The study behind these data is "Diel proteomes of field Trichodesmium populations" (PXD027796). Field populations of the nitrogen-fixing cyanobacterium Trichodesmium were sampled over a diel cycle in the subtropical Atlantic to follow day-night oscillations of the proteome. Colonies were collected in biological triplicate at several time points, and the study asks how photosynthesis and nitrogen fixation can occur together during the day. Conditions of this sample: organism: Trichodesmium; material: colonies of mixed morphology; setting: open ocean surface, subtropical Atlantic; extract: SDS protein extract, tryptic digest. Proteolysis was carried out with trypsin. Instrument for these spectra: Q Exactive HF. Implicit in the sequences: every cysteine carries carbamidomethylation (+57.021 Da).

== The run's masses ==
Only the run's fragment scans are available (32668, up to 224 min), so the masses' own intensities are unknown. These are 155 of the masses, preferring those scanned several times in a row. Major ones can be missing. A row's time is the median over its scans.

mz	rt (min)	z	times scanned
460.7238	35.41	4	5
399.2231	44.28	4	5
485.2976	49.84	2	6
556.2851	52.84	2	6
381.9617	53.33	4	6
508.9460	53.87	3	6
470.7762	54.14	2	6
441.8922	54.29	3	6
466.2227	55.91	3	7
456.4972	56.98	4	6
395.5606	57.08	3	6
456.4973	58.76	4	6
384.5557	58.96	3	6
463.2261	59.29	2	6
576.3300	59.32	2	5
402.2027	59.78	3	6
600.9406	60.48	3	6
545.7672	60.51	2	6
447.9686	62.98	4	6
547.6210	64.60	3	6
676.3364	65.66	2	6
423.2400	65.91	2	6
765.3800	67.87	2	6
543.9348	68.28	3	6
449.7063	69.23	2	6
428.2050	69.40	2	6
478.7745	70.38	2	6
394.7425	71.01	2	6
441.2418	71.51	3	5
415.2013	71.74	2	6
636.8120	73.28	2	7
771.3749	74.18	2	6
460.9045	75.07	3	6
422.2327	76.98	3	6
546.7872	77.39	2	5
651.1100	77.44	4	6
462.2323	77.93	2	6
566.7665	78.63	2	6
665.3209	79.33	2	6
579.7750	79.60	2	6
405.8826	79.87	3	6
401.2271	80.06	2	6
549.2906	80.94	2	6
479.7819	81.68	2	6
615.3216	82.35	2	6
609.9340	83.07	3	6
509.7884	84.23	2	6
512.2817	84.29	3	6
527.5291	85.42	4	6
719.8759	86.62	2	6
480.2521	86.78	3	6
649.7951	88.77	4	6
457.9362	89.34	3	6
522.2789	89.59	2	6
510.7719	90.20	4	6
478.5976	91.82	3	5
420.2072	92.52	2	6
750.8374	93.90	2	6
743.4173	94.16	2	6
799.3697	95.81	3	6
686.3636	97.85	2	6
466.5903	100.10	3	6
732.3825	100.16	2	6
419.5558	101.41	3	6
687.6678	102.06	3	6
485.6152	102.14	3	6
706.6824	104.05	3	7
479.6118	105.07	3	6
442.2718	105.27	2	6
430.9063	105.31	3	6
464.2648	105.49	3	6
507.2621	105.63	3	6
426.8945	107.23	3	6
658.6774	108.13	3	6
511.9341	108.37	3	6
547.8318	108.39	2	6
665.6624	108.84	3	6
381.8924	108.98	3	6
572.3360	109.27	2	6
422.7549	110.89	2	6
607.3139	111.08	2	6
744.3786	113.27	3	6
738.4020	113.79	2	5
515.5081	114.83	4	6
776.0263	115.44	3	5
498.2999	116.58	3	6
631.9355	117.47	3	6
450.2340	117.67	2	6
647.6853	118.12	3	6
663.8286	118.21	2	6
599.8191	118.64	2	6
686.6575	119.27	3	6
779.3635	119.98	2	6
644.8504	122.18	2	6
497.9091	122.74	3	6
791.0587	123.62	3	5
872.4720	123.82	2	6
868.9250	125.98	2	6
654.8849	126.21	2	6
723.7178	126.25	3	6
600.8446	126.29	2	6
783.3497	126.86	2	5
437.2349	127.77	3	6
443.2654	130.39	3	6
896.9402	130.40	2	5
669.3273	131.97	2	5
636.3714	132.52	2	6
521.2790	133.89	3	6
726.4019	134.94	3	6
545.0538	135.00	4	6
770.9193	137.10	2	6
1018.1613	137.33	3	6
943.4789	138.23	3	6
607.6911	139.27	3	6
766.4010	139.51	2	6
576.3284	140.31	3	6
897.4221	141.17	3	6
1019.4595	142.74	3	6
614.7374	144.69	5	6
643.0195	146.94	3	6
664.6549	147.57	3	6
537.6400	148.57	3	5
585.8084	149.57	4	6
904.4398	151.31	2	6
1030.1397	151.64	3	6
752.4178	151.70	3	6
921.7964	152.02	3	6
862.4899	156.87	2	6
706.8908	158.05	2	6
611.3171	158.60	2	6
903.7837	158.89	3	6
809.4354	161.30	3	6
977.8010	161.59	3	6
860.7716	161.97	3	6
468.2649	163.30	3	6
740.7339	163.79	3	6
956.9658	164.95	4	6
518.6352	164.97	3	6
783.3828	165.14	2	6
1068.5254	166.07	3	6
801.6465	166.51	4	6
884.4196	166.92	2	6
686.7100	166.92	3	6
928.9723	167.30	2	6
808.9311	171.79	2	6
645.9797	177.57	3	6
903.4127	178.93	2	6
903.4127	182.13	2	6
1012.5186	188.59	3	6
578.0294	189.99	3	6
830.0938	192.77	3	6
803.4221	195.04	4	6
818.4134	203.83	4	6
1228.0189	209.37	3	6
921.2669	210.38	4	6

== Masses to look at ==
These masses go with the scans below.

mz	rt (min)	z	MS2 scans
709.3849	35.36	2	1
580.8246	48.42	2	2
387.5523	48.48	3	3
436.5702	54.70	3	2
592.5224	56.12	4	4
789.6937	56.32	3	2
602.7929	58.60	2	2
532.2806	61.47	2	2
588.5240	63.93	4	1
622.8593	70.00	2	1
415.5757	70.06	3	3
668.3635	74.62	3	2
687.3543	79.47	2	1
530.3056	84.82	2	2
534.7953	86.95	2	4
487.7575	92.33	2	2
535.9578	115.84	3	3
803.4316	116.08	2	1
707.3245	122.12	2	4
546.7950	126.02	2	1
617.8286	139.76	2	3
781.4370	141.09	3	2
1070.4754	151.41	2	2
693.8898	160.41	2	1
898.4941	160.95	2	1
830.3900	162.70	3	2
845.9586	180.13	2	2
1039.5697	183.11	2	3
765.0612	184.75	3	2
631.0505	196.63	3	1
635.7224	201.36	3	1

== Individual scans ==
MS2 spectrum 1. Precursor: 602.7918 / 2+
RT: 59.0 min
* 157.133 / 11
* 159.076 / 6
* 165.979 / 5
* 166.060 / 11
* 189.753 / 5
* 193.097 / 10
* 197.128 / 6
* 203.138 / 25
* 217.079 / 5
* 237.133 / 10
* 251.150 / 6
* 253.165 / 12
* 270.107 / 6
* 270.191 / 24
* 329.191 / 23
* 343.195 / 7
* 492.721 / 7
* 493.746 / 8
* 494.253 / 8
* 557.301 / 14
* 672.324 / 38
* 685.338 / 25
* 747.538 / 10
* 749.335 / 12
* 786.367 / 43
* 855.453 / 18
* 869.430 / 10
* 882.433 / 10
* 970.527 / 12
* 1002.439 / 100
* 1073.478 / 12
Fragment annotation:
  203.138 y2
  270.191 b2
  557.301 b5
  672.324 b6
  786.367 b7
  1002.439 b9
  1073.478 b10
  253.165 b2-17
  492.721 b9-18^2+
  159.076 int TG
  217.079 int TD
Peptide call: IRTGEDNTDAI (confidence 99%)

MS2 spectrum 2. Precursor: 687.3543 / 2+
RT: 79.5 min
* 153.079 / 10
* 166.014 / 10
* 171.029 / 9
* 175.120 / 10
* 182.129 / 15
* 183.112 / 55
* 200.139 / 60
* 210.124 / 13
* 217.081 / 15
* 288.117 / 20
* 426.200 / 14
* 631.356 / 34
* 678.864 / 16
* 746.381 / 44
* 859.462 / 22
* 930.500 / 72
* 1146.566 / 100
Fragment annotation:
  175.120 y1
  631.356 y5
  746.381 y6
  859.462 y7
  930.500 y8
  1146.566 y10
  210.124 b2-18
  426.200 b4-18
  200.139 a2
  217.081 int SE
  288.117 int SEA
Peptide call: QVSEAIDQNITR (confidence 99%)

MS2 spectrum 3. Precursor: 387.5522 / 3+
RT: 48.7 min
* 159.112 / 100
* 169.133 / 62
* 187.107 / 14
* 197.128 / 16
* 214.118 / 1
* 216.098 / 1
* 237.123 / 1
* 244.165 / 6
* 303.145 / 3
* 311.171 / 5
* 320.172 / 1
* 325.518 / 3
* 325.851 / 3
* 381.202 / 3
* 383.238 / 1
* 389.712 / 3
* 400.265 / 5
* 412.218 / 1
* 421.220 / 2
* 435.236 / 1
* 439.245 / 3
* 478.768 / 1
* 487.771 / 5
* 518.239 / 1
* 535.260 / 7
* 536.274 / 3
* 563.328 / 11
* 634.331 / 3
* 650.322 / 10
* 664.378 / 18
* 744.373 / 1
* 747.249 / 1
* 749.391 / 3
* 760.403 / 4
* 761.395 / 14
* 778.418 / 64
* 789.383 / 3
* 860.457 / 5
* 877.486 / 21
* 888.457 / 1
Fragment annotation:
  244.165 y2
  400.265 y3
  563.328 y4
  664.378 y5
  778.418 y6
  389.712 y6^2+
  877.486 y7
  439.245 y7^2+
  487.771 y8^2+
  325.518 y8^3+
  187.107 b2
  383.238 y3-17
  760.403 y6-18
  381.202 y6-17^2+
  860.457 y7-17
  478.768 y8-18^2+
  159.112 a2
  169.133 int VP-28
  197.128 int VP
  214.118 int VN
  216.098 int NT
  311.171 int PVN
  320.172 int YR
  412.218 int PVNT
  421.220 int TYR
  535.260 int NTYR
  325.851 y8^3+ isotope
Peptide call: SVPVNTYRPK (confidence 99%)

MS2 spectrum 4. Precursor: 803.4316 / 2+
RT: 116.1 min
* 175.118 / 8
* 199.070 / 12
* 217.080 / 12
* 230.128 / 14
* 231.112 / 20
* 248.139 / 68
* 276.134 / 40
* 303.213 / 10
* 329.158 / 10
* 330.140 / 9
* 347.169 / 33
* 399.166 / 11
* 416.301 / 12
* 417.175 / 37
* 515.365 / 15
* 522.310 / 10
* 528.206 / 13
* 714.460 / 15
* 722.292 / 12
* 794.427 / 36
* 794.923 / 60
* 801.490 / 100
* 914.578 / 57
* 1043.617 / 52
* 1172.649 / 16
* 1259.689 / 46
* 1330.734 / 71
Fragment annotation:
  303.213 y2
  416.301 y3
  515.365 y4
  714.460 y6
  801.490 y7
  914.578 y8
  1043.617 y9
  522.310 y9^2+
  1172.649 y10
  1259.689 y11
  1330.734 y12
  276.134 b2
  347.169 b3
  329.158 b3-18
  330.140 b3-17
  417.175 b4-17
  248.139 a2
  794.427 parent-18^2+
  794.923 parent-17^2+
  199.070 int SE-18
  217.080 int SE
Peptide call: QFASEEISAQVLRK (confidence 99%)

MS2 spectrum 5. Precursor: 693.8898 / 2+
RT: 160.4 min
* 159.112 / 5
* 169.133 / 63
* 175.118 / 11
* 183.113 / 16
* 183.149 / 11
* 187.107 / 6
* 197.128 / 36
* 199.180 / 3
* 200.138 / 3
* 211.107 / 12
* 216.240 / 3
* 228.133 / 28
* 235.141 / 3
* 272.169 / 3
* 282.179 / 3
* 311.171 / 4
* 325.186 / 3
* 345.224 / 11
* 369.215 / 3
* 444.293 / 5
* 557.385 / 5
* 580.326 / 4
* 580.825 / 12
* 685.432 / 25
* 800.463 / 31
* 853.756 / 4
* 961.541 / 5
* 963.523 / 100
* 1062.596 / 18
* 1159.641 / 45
Fragment annotation:
  175.118 y1
  345.224 y3
  444.293 y4
  685.432 y6
  800.463 y7
  963.523 y8
  1062.596 y9
  1159.641 y10
  580.326 y10^2+
  228.133 b2
  325.186 b3
  211.107 b2-17
  200.138 a2
  169.133 int PV-28
  197.128 int PV
  311.171 int NPV
Peptide call: LNPVYDQLVGLR (confidence 99%)

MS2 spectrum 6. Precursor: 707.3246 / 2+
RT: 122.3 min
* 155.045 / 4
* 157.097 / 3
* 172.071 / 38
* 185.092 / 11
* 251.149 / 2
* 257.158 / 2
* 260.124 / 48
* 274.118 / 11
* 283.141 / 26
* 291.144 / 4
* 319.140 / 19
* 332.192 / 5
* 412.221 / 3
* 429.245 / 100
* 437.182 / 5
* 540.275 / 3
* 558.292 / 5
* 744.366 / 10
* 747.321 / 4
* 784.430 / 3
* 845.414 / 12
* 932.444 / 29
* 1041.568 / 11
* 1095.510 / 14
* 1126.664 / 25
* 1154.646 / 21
Fragment annotation:
  332.192 y3
  429.245 y4
  558.292 y5
  744.366 y6
  845.414 y7
  932.444 y8
  1095.510 y9
  172.071 b2
  319.140 b3
  257.158 y2-18
  412.221 y4-17
  540.275 y5-18
  155.045 b2-17
  291.144 a3
  283.141 int PGQ
Peptide call: GNFYSTWEPGQK (confidence 99%)

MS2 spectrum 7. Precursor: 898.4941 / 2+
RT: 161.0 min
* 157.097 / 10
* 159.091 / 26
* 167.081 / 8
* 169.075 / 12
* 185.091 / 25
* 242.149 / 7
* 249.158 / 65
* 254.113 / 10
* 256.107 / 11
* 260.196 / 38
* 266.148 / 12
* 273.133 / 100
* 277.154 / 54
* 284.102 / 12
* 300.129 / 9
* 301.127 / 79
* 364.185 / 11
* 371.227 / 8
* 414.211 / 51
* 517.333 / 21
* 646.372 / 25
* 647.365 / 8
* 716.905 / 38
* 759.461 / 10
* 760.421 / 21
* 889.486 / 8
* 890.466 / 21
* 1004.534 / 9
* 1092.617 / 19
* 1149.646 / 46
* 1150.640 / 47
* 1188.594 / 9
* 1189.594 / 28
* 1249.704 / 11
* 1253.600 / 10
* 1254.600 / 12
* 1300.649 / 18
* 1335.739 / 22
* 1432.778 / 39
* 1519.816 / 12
Fragment annotation:
  260.196 y2
  517.333 y4
  646.372 y5
  759.461 y6
  1092.617 y9
  1149.646 y10
  1335.739 y12
  1432.778 y13
  716.905 y13^2+
  1519.816 y14
  760.421 y14^2+
  277.154 b2
  364.185 b3
  371.227 y3-18
  249.158 a2
  889.486 parent-18^2+
  157.097 int VG
  167.081 int SP-18
  185.091 int SP
  1150.640 y10 isotope
Peptide call: YLSPSVGGYLIEKELK (confidence 99%)

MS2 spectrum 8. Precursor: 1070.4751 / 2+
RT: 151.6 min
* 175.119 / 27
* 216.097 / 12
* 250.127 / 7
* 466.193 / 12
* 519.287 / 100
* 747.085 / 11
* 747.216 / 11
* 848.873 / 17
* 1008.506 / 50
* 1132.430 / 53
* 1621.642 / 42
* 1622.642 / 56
Fragment annotation:
  175.119 y1
  519.287 y5
  1008.506 y10
  216.097 b2
  466.193 b4
  1132.430 b10
  1621.642 b15
  1622.642 b15 isotope
Peptide call: SQIDESSFTDGVAFDGSSIR with a sodium ion in place of a proton (+21.982 Da) (unlocalised) (confidence 40%)

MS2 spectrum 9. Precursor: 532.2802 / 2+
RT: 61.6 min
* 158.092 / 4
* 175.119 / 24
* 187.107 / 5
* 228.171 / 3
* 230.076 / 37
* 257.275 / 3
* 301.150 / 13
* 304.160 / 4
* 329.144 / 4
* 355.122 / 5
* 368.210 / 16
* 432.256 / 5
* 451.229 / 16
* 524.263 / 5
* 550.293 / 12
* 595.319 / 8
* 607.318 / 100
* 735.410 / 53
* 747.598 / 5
Fragment annotation:
  175.119 y1
  304.160 y2
  451.229 y3
  550.293 y4
  607.318 y5
  735.410 y6
  368.210 y6^2+
  230.076 b3
  329.144 b4
  158.092 y1-17
  595.319 b7-18
  301.150 a4
  228.171 int VK
  432.256 int KGVF
Peptide call: GGDVKGVFER (confidence 99%)

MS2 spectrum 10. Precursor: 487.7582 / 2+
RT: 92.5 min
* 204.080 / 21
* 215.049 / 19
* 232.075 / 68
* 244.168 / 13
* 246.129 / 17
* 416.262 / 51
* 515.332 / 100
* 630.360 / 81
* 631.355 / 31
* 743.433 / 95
Fragment annotation:
  416.262 y4
  515.332 y5
  630.360 y6
  743.433 y7
  232.075 b2
  204.080 a2
Peptide call: ACLDVGLAR (confidence 99%)

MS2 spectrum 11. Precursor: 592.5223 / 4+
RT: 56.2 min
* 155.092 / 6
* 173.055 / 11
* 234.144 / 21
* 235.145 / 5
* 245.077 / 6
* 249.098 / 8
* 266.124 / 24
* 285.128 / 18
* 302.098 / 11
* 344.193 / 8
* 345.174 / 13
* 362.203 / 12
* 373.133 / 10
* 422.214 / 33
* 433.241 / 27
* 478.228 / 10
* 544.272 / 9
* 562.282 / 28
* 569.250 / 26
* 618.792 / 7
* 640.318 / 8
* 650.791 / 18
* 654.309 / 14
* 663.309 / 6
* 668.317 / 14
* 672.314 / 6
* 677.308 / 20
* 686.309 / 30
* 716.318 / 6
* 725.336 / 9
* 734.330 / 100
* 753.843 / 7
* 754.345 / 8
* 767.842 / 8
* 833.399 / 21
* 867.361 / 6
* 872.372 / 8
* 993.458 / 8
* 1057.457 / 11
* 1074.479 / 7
Fragment annotation:
  234.144 y2
  362.203 y3
  433.241 y4
  562.282 y5
  677.308 y6
  734.330 y7
  833.399 y8
  266.124 b2
  422.214 b4
  569.250 b5
  285.128 b5^2+
  668.317 b6
  725.336 b7
  872.372 b8
  1057.457 b10
  650.791 b12^2+
  686.309 b13^2+
  767.842 b14^2+
  344.193 y3-18
  345.174 y3-17
  544.272 y5-18
  716.318 y7-18
  249.098 b2-17
  993.458 b10-64
  640.318 a6
  173.055 int GD
  245.077 int DE
  302.098 int GDE
  373.133 int GDEA
  478.228 int KDAY
Peptide call: HQGVM[+15.9949]VGM[+15.9949]GQKDAYVGDEAQSK (confidence 98%)

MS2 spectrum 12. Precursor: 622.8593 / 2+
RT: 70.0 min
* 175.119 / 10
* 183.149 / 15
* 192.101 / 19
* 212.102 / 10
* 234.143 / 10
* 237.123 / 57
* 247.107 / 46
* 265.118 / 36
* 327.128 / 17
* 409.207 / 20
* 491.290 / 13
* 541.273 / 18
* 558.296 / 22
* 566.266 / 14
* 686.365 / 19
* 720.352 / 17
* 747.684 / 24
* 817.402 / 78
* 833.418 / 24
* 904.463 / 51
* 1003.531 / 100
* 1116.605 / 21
Fragment annotation:
  175.119 y1
  558.296 y5
  686.365 y6
  833.418 y7
  904.463 y8
  1003.531 y9
  1116.605 y10
  541.273 y5-17
Peptide call: KIVAFQPTNAR (confidence 99%)

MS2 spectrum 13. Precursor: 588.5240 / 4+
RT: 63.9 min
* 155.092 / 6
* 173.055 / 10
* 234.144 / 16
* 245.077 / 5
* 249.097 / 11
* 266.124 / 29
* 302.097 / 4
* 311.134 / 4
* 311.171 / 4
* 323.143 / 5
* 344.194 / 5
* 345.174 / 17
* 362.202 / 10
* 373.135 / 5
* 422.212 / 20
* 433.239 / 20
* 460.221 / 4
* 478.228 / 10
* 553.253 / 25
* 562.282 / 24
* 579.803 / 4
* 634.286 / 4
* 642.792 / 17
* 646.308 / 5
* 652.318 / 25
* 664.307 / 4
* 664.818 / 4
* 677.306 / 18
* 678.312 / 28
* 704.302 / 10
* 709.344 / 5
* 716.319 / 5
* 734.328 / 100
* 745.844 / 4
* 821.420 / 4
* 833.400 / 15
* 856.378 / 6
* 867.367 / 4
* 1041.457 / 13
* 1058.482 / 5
Compared with scan 11, this peptide measures about 15.99 Da lighter. The peaks in common include scan 11's b4, y2, y3, y4, y5, y6, y7 and y8. Moved by the same mass: that scan's b5 to 553.253, b6 to 652.318, b7 to 709.344, b8 to 856.378, b10 to 1041.457.
Fragment annotation:
  234.144 y2
  362.202 y3
  433.239 y4
  562.282 y5
  677.306 y6
  734.328 y7
  833.400 y8
  266.124 b2
  323.143 b3
  422.212 b4
  553.253 b5
  652.318 b6
  709.344 b7
  856.378 b8
  1041.457 b10
  642.792 b12^2+
  678.312 b13^2+
  344.194 y3-18
  345.174 y3-17
  716.319 y7-18
  249.097 b2-17
  634.286 b12-17^2+
  173.055 int GD
  245.077 int DE
  302.097 int GDE
  373.135 int GDEA
  478.228 int KDAY
Peptide call: HQGVMVGM[+15.9949]GQKDAYVGDEAQSK (confidence 98%)

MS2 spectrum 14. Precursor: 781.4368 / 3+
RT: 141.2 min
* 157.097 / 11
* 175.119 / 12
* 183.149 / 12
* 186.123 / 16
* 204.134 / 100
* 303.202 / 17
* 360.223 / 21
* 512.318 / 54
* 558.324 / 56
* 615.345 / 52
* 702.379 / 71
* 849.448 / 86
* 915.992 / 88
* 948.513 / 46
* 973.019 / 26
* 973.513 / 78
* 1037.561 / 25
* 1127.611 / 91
Fragment annotation:
  204.134 y2
  303.202 y3
  360.223 y4
  558.324 y6
  615.345 y7
  702.379 y8
  849.448 y9
  948.513 y10
  915.992 y18^2+
  973.019 y19^2+
  157.097 b2
  512.318 b5
  186.123 y2-18
Peptide call: VGLKNPNRPIASFVFSGPTGVGK (confidence 99%)

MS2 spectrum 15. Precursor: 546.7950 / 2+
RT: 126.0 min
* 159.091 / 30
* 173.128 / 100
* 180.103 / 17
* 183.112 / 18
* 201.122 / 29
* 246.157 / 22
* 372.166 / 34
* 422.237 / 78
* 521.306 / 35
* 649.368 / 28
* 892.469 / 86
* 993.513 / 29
Fragment annotation:
  422.237 y3
  521.306 y4
  649.368 y5
  892.469 y7
  993.513 y8
  201.122 b2
  183.112 b2-18
  173.128 a2
  372.166 int GWQ
  159.091 Imm-W
Peptide call: VTGWQVFQK (confidence 99%)

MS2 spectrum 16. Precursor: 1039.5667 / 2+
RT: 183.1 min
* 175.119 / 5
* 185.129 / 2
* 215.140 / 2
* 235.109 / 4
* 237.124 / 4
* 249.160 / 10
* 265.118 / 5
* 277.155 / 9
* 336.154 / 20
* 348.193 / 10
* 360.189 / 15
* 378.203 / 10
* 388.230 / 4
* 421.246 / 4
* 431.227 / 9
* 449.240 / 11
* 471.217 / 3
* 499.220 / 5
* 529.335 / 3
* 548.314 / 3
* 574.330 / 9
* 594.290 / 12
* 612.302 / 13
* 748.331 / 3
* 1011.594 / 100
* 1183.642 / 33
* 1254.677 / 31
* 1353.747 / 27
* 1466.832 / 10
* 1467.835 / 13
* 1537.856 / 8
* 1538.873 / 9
Fragment annotation:
  175.119 y1
  388.230 y3
  574.330 y5
  1011.594 y9
  1183.642 y11
  1254.677 y12
  1353.747 y13
  1466.832 y14
  1537.856 y15
  277.155 b2
  378.203 b3
  612.302 b5
  360.189 b3-18
  594.290 b5-18
  249.160 a2
  185.129 int AI
  215.140 int IT
  235.109 int YA
  237.124 int TY-28
  265.118 int TY
  336.154 int TYA
  348.193 int YAI
  449.240 int ITYA
  1467.835 y14 isotope
  1538.873 y15 isotope
Peptide call: YITYAIVAGDPNIISVNVR (confidence 99%)

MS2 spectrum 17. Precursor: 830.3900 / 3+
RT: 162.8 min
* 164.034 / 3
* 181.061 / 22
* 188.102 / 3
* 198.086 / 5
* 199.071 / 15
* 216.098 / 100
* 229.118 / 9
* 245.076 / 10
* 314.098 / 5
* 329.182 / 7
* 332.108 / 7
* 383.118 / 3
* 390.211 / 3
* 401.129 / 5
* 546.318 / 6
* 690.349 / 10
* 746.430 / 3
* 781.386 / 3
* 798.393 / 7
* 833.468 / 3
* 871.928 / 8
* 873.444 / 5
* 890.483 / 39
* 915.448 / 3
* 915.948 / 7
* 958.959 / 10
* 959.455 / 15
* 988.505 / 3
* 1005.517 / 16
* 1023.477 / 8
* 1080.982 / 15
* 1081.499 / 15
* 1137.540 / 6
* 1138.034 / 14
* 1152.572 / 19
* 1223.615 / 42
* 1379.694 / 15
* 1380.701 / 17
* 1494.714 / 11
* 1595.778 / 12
Fragment annotation:
  390.211 y3
  546.318 y4
  746.430 y6
  833.468 y7
  890.483 y8
  1005.517 y9
  1152.572 y10
  1223.615 y11
  1379.694 y13
  690.349 y13^2+
  1494.714 y14
  1595.778 y15
  798.393 y15^2+
  871.928 y16^2+
  915.448 y17^2+
  958.959 y18^2+
  1023.477 y19^2+
  1080.982 y20^2+
  1137.540 y21^2+
  216.098 b2
  329.182 b3
  873.444 y8-17
  198.086 b2-18
  199.071 b2-17
  188.102 a2
  229.118 int ID
  245.076 int DE
  314.098 int DES-18
  332.108 int DES
  959.455 y18^2+ isotope
  1138.034 y21^2+ isotope
  1380.701 y13 isotope
Peptide call: SQIDESSFTDGVAFDGSSIRGWK (confidence 99%)

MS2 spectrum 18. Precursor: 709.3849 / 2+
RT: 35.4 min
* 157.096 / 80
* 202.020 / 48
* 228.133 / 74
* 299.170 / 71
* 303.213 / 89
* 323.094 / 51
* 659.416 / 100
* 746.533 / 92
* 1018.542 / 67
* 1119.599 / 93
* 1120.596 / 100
Fragment annotation:
  303.213 y2
  659.416 y5
  1018.542 y8
  1119.599 y9
  157.096 b2
  228.133 b3
  299.170 b4
  1120.596 y9 isotope
Peptide call: VGAATETELKDRK (confidence 99%)

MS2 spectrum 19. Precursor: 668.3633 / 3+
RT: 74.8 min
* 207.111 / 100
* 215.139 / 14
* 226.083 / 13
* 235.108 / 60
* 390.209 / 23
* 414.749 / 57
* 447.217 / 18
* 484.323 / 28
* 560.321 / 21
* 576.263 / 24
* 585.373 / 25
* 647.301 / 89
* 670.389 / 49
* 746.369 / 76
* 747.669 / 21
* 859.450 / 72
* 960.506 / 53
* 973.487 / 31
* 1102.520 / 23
Fragment annotation:
  447.217 y4
  576.263 y5
  647.301 y6
  746.369 y7
  859.450 y8
  960.506 y9
  484.323 b4
  585.373 b5
  414.749 b7^2+
  670.389 b12-17^2+
  215.139 int IT
Peptide call: RITITKDNTTIVAEGNEK (confidence 99%)

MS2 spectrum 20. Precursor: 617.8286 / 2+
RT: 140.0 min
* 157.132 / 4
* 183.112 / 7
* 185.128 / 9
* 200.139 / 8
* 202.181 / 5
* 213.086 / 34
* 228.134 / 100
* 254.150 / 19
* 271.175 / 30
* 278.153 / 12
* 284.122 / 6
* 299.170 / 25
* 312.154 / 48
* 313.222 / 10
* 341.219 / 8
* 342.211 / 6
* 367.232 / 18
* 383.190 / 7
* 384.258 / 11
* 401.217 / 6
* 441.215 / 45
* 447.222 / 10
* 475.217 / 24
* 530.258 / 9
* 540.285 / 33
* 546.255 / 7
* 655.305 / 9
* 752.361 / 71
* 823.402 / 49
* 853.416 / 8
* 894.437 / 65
Fragment annotation:
  278.153 y2
  441.215 y3
  540.285 y4
  655.305 y5
  752.361 y6
  823.402 y7
  894.437 y8
  228.134 b3
  341.219 b4
  200.139 a3
  313.222 a4
  157.132 int LA-28
  185.128 int LA
  213.086 int PD
  284.122 int APD
  312.154 int PDV
  383.190 int APDV
  475.217 int PDVY
Peptide call: GGLLAAPDVYMK (confidence 99%)

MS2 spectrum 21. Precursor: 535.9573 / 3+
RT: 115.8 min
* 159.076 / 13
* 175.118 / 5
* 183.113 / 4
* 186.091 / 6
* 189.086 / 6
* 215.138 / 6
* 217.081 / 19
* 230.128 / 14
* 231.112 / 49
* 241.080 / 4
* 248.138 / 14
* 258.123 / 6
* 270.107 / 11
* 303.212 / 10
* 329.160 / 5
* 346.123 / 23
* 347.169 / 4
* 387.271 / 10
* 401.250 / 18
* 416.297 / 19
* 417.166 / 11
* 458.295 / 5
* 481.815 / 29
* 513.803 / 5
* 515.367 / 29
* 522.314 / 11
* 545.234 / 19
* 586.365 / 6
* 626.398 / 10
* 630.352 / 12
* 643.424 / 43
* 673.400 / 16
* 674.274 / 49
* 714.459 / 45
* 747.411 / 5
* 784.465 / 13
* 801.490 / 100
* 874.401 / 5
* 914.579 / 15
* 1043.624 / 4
Same neutral mass as scan 4, in a different charge state and at about the same time. Recurring here: scan 4's y2, y3, y4, y6, y7, y8, y9 and y9^2+.
Fragment annotation:
  303.212 y2
  416.297 y3
  515.367 y4
  643.424 y5
  714.459 y6
  801.490 y7
  401.250 y7^2+
  914.579 y8
  1043.624 y9
  522.314 y9^2+
  630.352 y11^2+
  347.169 b3
  626.398 y5-17
  784.465 y7-17
  513.803 y9-17^2+
  258.123 b2-18
  329.160 b3-18
  545.234 b5-18
  674.274 b6-18
  874.401 b8-18
  248.138 a2
  159.076 int AS
  189.086 int SE-28
  217.081 int SE
  346.123 int SEE
Peptide call: QFASEEISAQVLRK (confidence 99%)

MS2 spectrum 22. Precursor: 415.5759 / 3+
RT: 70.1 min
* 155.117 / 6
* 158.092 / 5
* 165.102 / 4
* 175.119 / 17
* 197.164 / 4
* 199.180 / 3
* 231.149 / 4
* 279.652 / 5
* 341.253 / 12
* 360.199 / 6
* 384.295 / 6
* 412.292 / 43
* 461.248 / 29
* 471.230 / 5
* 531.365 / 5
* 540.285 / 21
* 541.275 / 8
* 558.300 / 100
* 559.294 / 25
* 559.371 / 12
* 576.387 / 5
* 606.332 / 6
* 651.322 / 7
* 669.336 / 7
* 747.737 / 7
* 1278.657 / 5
Fragment annotation:
  175.119 y1
  360.199 y3
  461.248 y4
  558.300 y5
  279.652 y5^2+
  341.253 b3
  412.292 b4
  158.092 y1-17
  540.285 y5-18
  541.275 y5-17
  669.336 y6-17
  384.295 a4
Peptide call: KIVAFQPTNAR (confidence 99%)

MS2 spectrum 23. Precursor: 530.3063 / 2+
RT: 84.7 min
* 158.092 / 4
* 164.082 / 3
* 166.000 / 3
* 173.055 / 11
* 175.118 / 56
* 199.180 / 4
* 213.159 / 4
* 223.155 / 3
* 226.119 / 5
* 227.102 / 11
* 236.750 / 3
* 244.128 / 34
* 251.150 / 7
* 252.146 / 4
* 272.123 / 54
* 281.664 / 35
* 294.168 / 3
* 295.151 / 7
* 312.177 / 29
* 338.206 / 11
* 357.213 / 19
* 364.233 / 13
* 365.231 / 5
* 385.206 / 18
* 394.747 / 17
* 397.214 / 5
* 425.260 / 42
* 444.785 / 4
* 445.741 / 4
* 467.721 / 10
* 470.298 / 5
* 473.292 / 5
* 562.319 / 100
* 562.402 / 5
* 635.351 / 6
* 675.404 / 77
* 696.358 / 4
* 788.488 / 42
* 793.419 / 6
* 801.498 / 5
Fragment annotation:
  175.118 y1
  312.177 y2
  425.260 y3
  562.319 y4
  281.664 y4^2+
  675.404 y5
  338.206 y5^2+
  788.488 y6
  394.747 y6^2+
  173.055 b2
  272.123 b3
  385.206 b4
  635.351 b6
  158.092 y1-17
  294.168 y2-18
  295.151 y2-17
  244.128 a3
  357.213 a4
  213.159 int VL
  223.155 int LH-28
  251.150 int LH
  364.233 int LLH
Peptide call: N[+0.9840]GVLLHIHR (confidence 95%)

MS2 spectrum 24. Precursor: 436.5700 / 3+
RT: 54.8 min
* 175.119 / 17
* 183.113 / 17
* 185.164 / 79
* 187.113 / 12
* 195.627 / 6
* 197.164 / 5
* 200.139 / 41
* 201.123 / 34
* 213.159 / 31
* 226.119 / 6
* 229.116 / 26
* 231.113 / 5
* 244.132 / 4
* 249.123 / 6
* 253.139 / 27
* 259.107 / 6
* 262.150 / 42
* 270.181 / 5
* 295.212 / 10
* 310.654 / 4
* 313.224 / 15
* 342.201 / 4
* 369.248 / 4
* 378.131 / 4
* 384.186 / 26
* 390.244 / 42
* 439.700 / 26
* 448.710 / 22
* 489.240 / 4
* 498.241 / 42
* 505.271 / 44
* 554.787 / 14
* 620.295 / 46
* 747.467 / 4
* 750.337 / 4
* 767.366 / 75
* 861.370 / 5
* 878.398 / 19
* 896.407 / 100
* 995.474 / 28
Fragment annotation:
  175.119 y1
  262.150 y2
  390.244 y3
  195.627 y3^2+
  505.271 y4
  253.139 y4^2+
  620.295 y5
  310.654 y5^2+
  767.366 y6
  384.186 y6^2+
  896.407 y7
  448.710 y7^2+
  995.474 y8
  498.241 y8^2+
  554.787 y9^2+
  200.139 b2
  313.224 b3
  187.113 y3-17^2+
  244.132 y4-18^2+
  750.337 y6-17
  878.398 y7-18
  439.700 y7-18^2+
  489.240 y8-18^2+
  183.113 b2-17
  295.212 b3-18
  185.164 int IV-28
  201.123 int VE-28
  213.159 int IV
  229.116 int VE
  342.201 int IVE
  378.131 int FDD
Peptide call: AKIVEFDDKSR (confidence 99%)

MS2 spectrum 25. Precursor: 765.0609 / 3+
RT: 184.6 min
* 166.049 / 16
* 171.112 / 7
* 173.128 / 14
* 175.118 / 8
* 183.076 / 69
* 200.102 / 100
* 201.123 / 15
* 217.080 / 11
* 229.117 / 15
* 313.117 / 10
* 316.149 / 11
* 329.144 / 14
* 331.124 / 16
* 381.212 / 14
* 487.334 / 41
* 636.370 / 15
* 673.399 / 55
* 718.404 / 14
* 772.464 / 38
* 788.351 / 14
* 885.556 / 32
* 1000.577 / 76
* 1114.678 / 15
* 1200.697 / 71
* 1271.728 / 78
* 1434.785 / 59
Fragment annotation:
  175.118 y1
  487.334 y4
  673.399 y6
  772.464 y7
  885.556 y8
  1000.577 y9
  1200.697 y11
  1271.728 y12
  636.370 y12^2+
  1434.785 y13
  200.102 b2
  329.144 b3
  183.076 b2-17
  171.112 int VA
  173.128 int SI-28
  201.123 int SI
  217.080 int ES
  229.117 int ID
  316.149 int SID
  331.124 int SEN
Peptide call: AQESSENLYASIDLVADKIAR (confidence 99%)

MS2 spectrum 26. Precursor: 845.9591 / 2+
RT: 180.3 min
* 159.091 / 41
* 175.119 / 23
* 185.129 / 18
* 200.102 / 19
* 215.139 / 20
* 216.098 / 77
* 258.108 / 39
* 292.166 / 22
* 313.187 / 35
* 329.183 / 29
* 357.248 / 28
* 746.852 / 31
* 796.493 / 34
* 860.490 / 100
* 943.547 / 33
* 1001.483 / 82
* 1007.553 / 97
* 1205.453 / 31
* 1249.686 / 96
Fragment annotation:
  860.490 y8
  1007.553 y9
  1249.686 y11
  185.129 b2
  313.187 b3
  796.493 y8-64
  200.102 int AQ
  258.108 int QE
Peptide call: IAQEEIFGPVM[+15.9949]SIIK (confidence 35%)

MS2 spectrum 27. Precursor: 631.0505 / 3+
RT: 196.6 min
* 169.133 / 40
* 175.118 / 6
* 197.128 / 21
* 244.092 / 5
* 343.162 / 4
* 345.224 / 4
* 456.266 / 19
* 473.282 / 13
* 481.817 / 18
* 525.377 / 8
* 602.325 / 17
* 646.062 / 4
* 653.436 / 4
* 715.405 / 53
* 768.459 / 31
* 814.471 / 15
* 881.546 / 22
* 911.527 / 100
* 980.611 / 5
Fragment annotation:
  175.118 y1
  345.224 y3
  473.282 y4
  602.325 y5
  715.405 y6
  814.471 y7
  911.527 y8
  456.266 y8^2+
  525.377 b5
  653.436 b6
  768.459 b7
  881.546 b8
  980.611 b9
  169.133 int VP-28
  197.128 int VP
  244.092 int QD
  343.162 int VQD
Peptide call: KIALVQDLVPVLEQVAR (confidence 99%)

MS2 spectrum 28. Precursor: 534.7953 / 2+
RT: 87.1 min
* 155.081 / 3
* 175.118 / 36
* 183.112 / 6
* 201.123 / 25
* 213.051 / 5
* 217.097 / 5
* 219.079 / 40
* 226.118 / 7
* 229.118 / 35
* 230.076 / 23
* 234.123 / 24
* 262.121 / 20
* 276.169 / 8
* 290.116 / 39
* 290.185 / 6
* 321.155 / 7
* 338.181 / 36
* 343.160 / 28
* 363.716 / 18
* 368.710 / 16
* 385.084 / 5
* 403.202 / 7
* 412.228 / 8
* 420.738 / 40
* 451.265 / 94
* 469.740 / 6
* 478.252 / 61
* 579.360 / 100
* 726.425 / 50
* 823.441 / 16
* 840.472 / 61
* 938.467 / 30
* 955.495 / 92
Fragment annotation:
  175.118 y1
  338.181 y2
  451.265 y3
  579.360 y4
  290.185 y4^2+
  726.425 y5
  363.716 y5^2+
  840.472 y6
  420.738 y6^2+
  955.495 y7
  478.252 y7^2+
  229.118 b2
  343.160 b3
  321.155 y2-17
  823.441 y6-17
  412.228 y6-17^2+
  938.467 y7-17
  469.740 y7-17^2+
  201.123 a2
  230.076 int DN
  276.169 int FK
Peptide call: IDNFKIYR (confidence 99%)

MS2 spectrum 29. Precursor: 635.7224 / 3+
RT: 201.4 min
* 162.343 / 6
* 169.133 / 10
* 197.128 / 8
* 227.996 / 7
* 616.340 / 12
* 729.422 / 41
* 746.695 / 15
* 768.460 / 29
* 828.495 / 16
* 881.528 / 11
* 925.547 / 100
Fragment annotation:
  616.340 y5
  729.422 y6
  828.495 y7
  925.547 y8
  768.460 b7
  169.133 int VP-28
  197.128 int VP
Peptide call: KIALVQDLVPVLE[+14.0157]QVAR (confidence 35%)

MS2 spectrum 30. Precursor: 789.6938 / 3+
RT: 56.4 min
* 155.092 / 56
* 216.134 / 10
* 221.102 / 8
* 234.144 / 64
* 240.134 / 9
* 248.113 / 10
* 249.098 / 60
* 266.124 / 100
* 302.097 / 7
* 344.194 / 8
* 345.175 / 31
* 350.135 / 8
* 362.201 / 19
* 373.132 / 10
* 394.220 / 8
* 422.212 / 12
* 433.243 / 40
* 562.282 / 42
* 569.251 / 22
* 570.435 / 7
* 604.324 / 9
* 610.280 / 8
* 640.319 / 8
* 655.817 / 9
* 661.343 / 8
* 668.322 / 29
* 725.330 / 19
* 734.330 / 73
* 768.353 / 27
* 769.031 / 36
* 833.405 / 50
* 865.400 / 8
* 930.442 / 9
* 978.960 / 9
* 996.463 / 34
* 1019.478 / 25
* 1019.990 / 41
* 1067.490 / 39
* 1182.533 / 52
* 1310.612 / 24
Same neutral mass as scan 11, at another charge and at about the same time. The peaks in common include scan 11's b6, b7, y2, y3, y4, y5, y7 and y8.
Fragment annotation:
  234.144 y2
  362.201 y3
  433.243 y4
  562.282 y5
  734.330 y7
  833.405 y8
  996.463 y9
  1067.490 y10
  1182.533 y11
  1310.612 y12
  655.817 y12^2+
  266.124 b2
  422.212 b4
  569.251 b5
  668.322 b6
  725.330 b7
  216.134 y2-18
  344.194 y3-18
  345.175 y3-17
  248.113 b2-18
  249.098 b2-17
  661.343 b7-64
  865.400 b9-64
  394.220 a4
  640.319 a6
  302.097 int GDE
  350.135 int DAY
  373.132 int GDEA
Peptide call: HQGVM[+15.9949]VGM[+15.9949]GQKDAYVGDEAQSK (confidence 99%)

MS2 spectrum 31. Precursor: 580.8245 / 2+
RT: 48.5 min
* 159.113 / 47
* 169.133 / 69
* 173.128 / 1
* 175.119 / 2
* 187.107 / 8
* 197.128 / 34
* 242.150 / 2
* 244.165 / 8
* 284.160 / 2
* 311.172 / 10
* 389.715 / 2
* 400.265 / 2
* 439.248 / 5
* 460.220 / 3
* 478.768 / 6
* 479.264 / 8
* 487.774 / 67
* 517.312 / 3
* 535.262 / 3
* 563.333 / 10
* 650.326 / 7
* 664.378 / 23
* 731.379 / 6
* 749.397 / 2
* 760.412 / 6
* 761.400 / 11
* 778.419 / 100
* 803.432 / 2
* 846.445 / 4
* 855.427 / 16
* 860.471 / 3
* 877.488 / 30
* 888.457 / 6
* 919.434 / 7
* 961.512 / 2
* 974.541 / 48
Same neutral mass as scan 3, at another charge and at about the same time. The peaks in common include that scan's y3, y4, y5, y6, y6^2+, y7, y7^2+ and y8^2+.
Fragment annotation:
  244.165 y2
  400.265 y3
  563.333 y4
  664.378 y5
  778.419 y6
  389.715 y6^2+
  877.488 y7
  439.248 y7^2+
  974.541 y8
  487.774 y8^2+
  187.107 b2
  284.160 b3
  760.412 y6-18
  761.400 y6-17
  478.768 y8-18^2+
  479.264 b5-18
  159.113 a2
  169.133 int VP-28
  197.128 int VP
  311.172 int PVN
  535.262 int NTYR
  731.379 int PVNTYR
Peptide call: SVPVNTYRPK (confidence 99%)

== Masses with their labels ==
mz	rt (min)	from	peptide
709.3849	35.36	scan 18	VGAATETELKDRK
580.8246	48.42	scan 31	SVPVNTYRPK
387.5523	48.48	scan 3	SVPVNTYRPK
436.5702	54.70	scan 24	AKIVEFDDKSR
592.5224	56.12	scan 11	HQGVM[+15.9949]VGM[+15.9949]GQKDAYVGDEAQSK
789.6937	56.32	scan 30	HQGVM[+15.9949]VGM[+15.9949]GQKDAYVGDEAQSK
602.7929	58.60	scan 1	IRTGEDNTDAI
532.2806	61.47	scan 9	GGDVKGVFER
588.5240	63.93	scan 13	HQGVMVGM[+15.9949]GQKDAYVGDEAQSK
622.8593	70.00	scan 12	KIVAFQPTNAR
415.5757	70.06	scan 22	KIVAFQPTNAR
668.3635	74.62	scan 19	RITITKDNTTIVAEGNEK
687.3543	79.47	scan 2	QVSEAIDQNITR
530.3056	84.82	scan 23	N[+0.9840]GVLLHIHR
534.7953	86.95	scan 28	IDNFKIYR
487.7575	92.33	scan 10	ACLDVGLAR
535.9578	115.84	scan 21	QFASEEISAQVLRK
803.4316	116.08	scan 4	QFASEEISAQVLRK
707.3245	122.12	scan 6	GNFYSTWEPGQK
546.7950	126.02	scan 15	VTGWQVFQK
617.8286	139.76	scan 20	GGLLAAPDVYMK
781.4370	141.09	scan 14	VGLKNPNRPIASFVFSGPTGVGK
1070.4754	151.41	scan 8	SQIDESSFTDGVAFDGSSIR, carrying a sodium ion in place of a proton (+21.982 Da) at an undetermined site (only a guess)
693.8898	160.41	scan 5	LNPVYDQLVGLR
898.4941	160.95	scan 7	YLSPSVGGYLIEKELK
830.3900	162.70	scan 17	SQIDESSFTDGVAFDGSSIRGWK
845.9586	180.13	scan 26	IAQEEIFGPVM[+15.9949]SIIK (only a guess)
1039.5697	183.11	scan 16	YITYAIVAGDPNIISVNVR
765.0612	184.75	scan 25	AQESSENLYASIDLVADKIAR
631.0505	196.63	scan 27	KIALVQDLVPVLEQVAR
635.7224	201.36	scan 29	KIALVQDLVPVLE[+14.0157]QVAR (only a guess)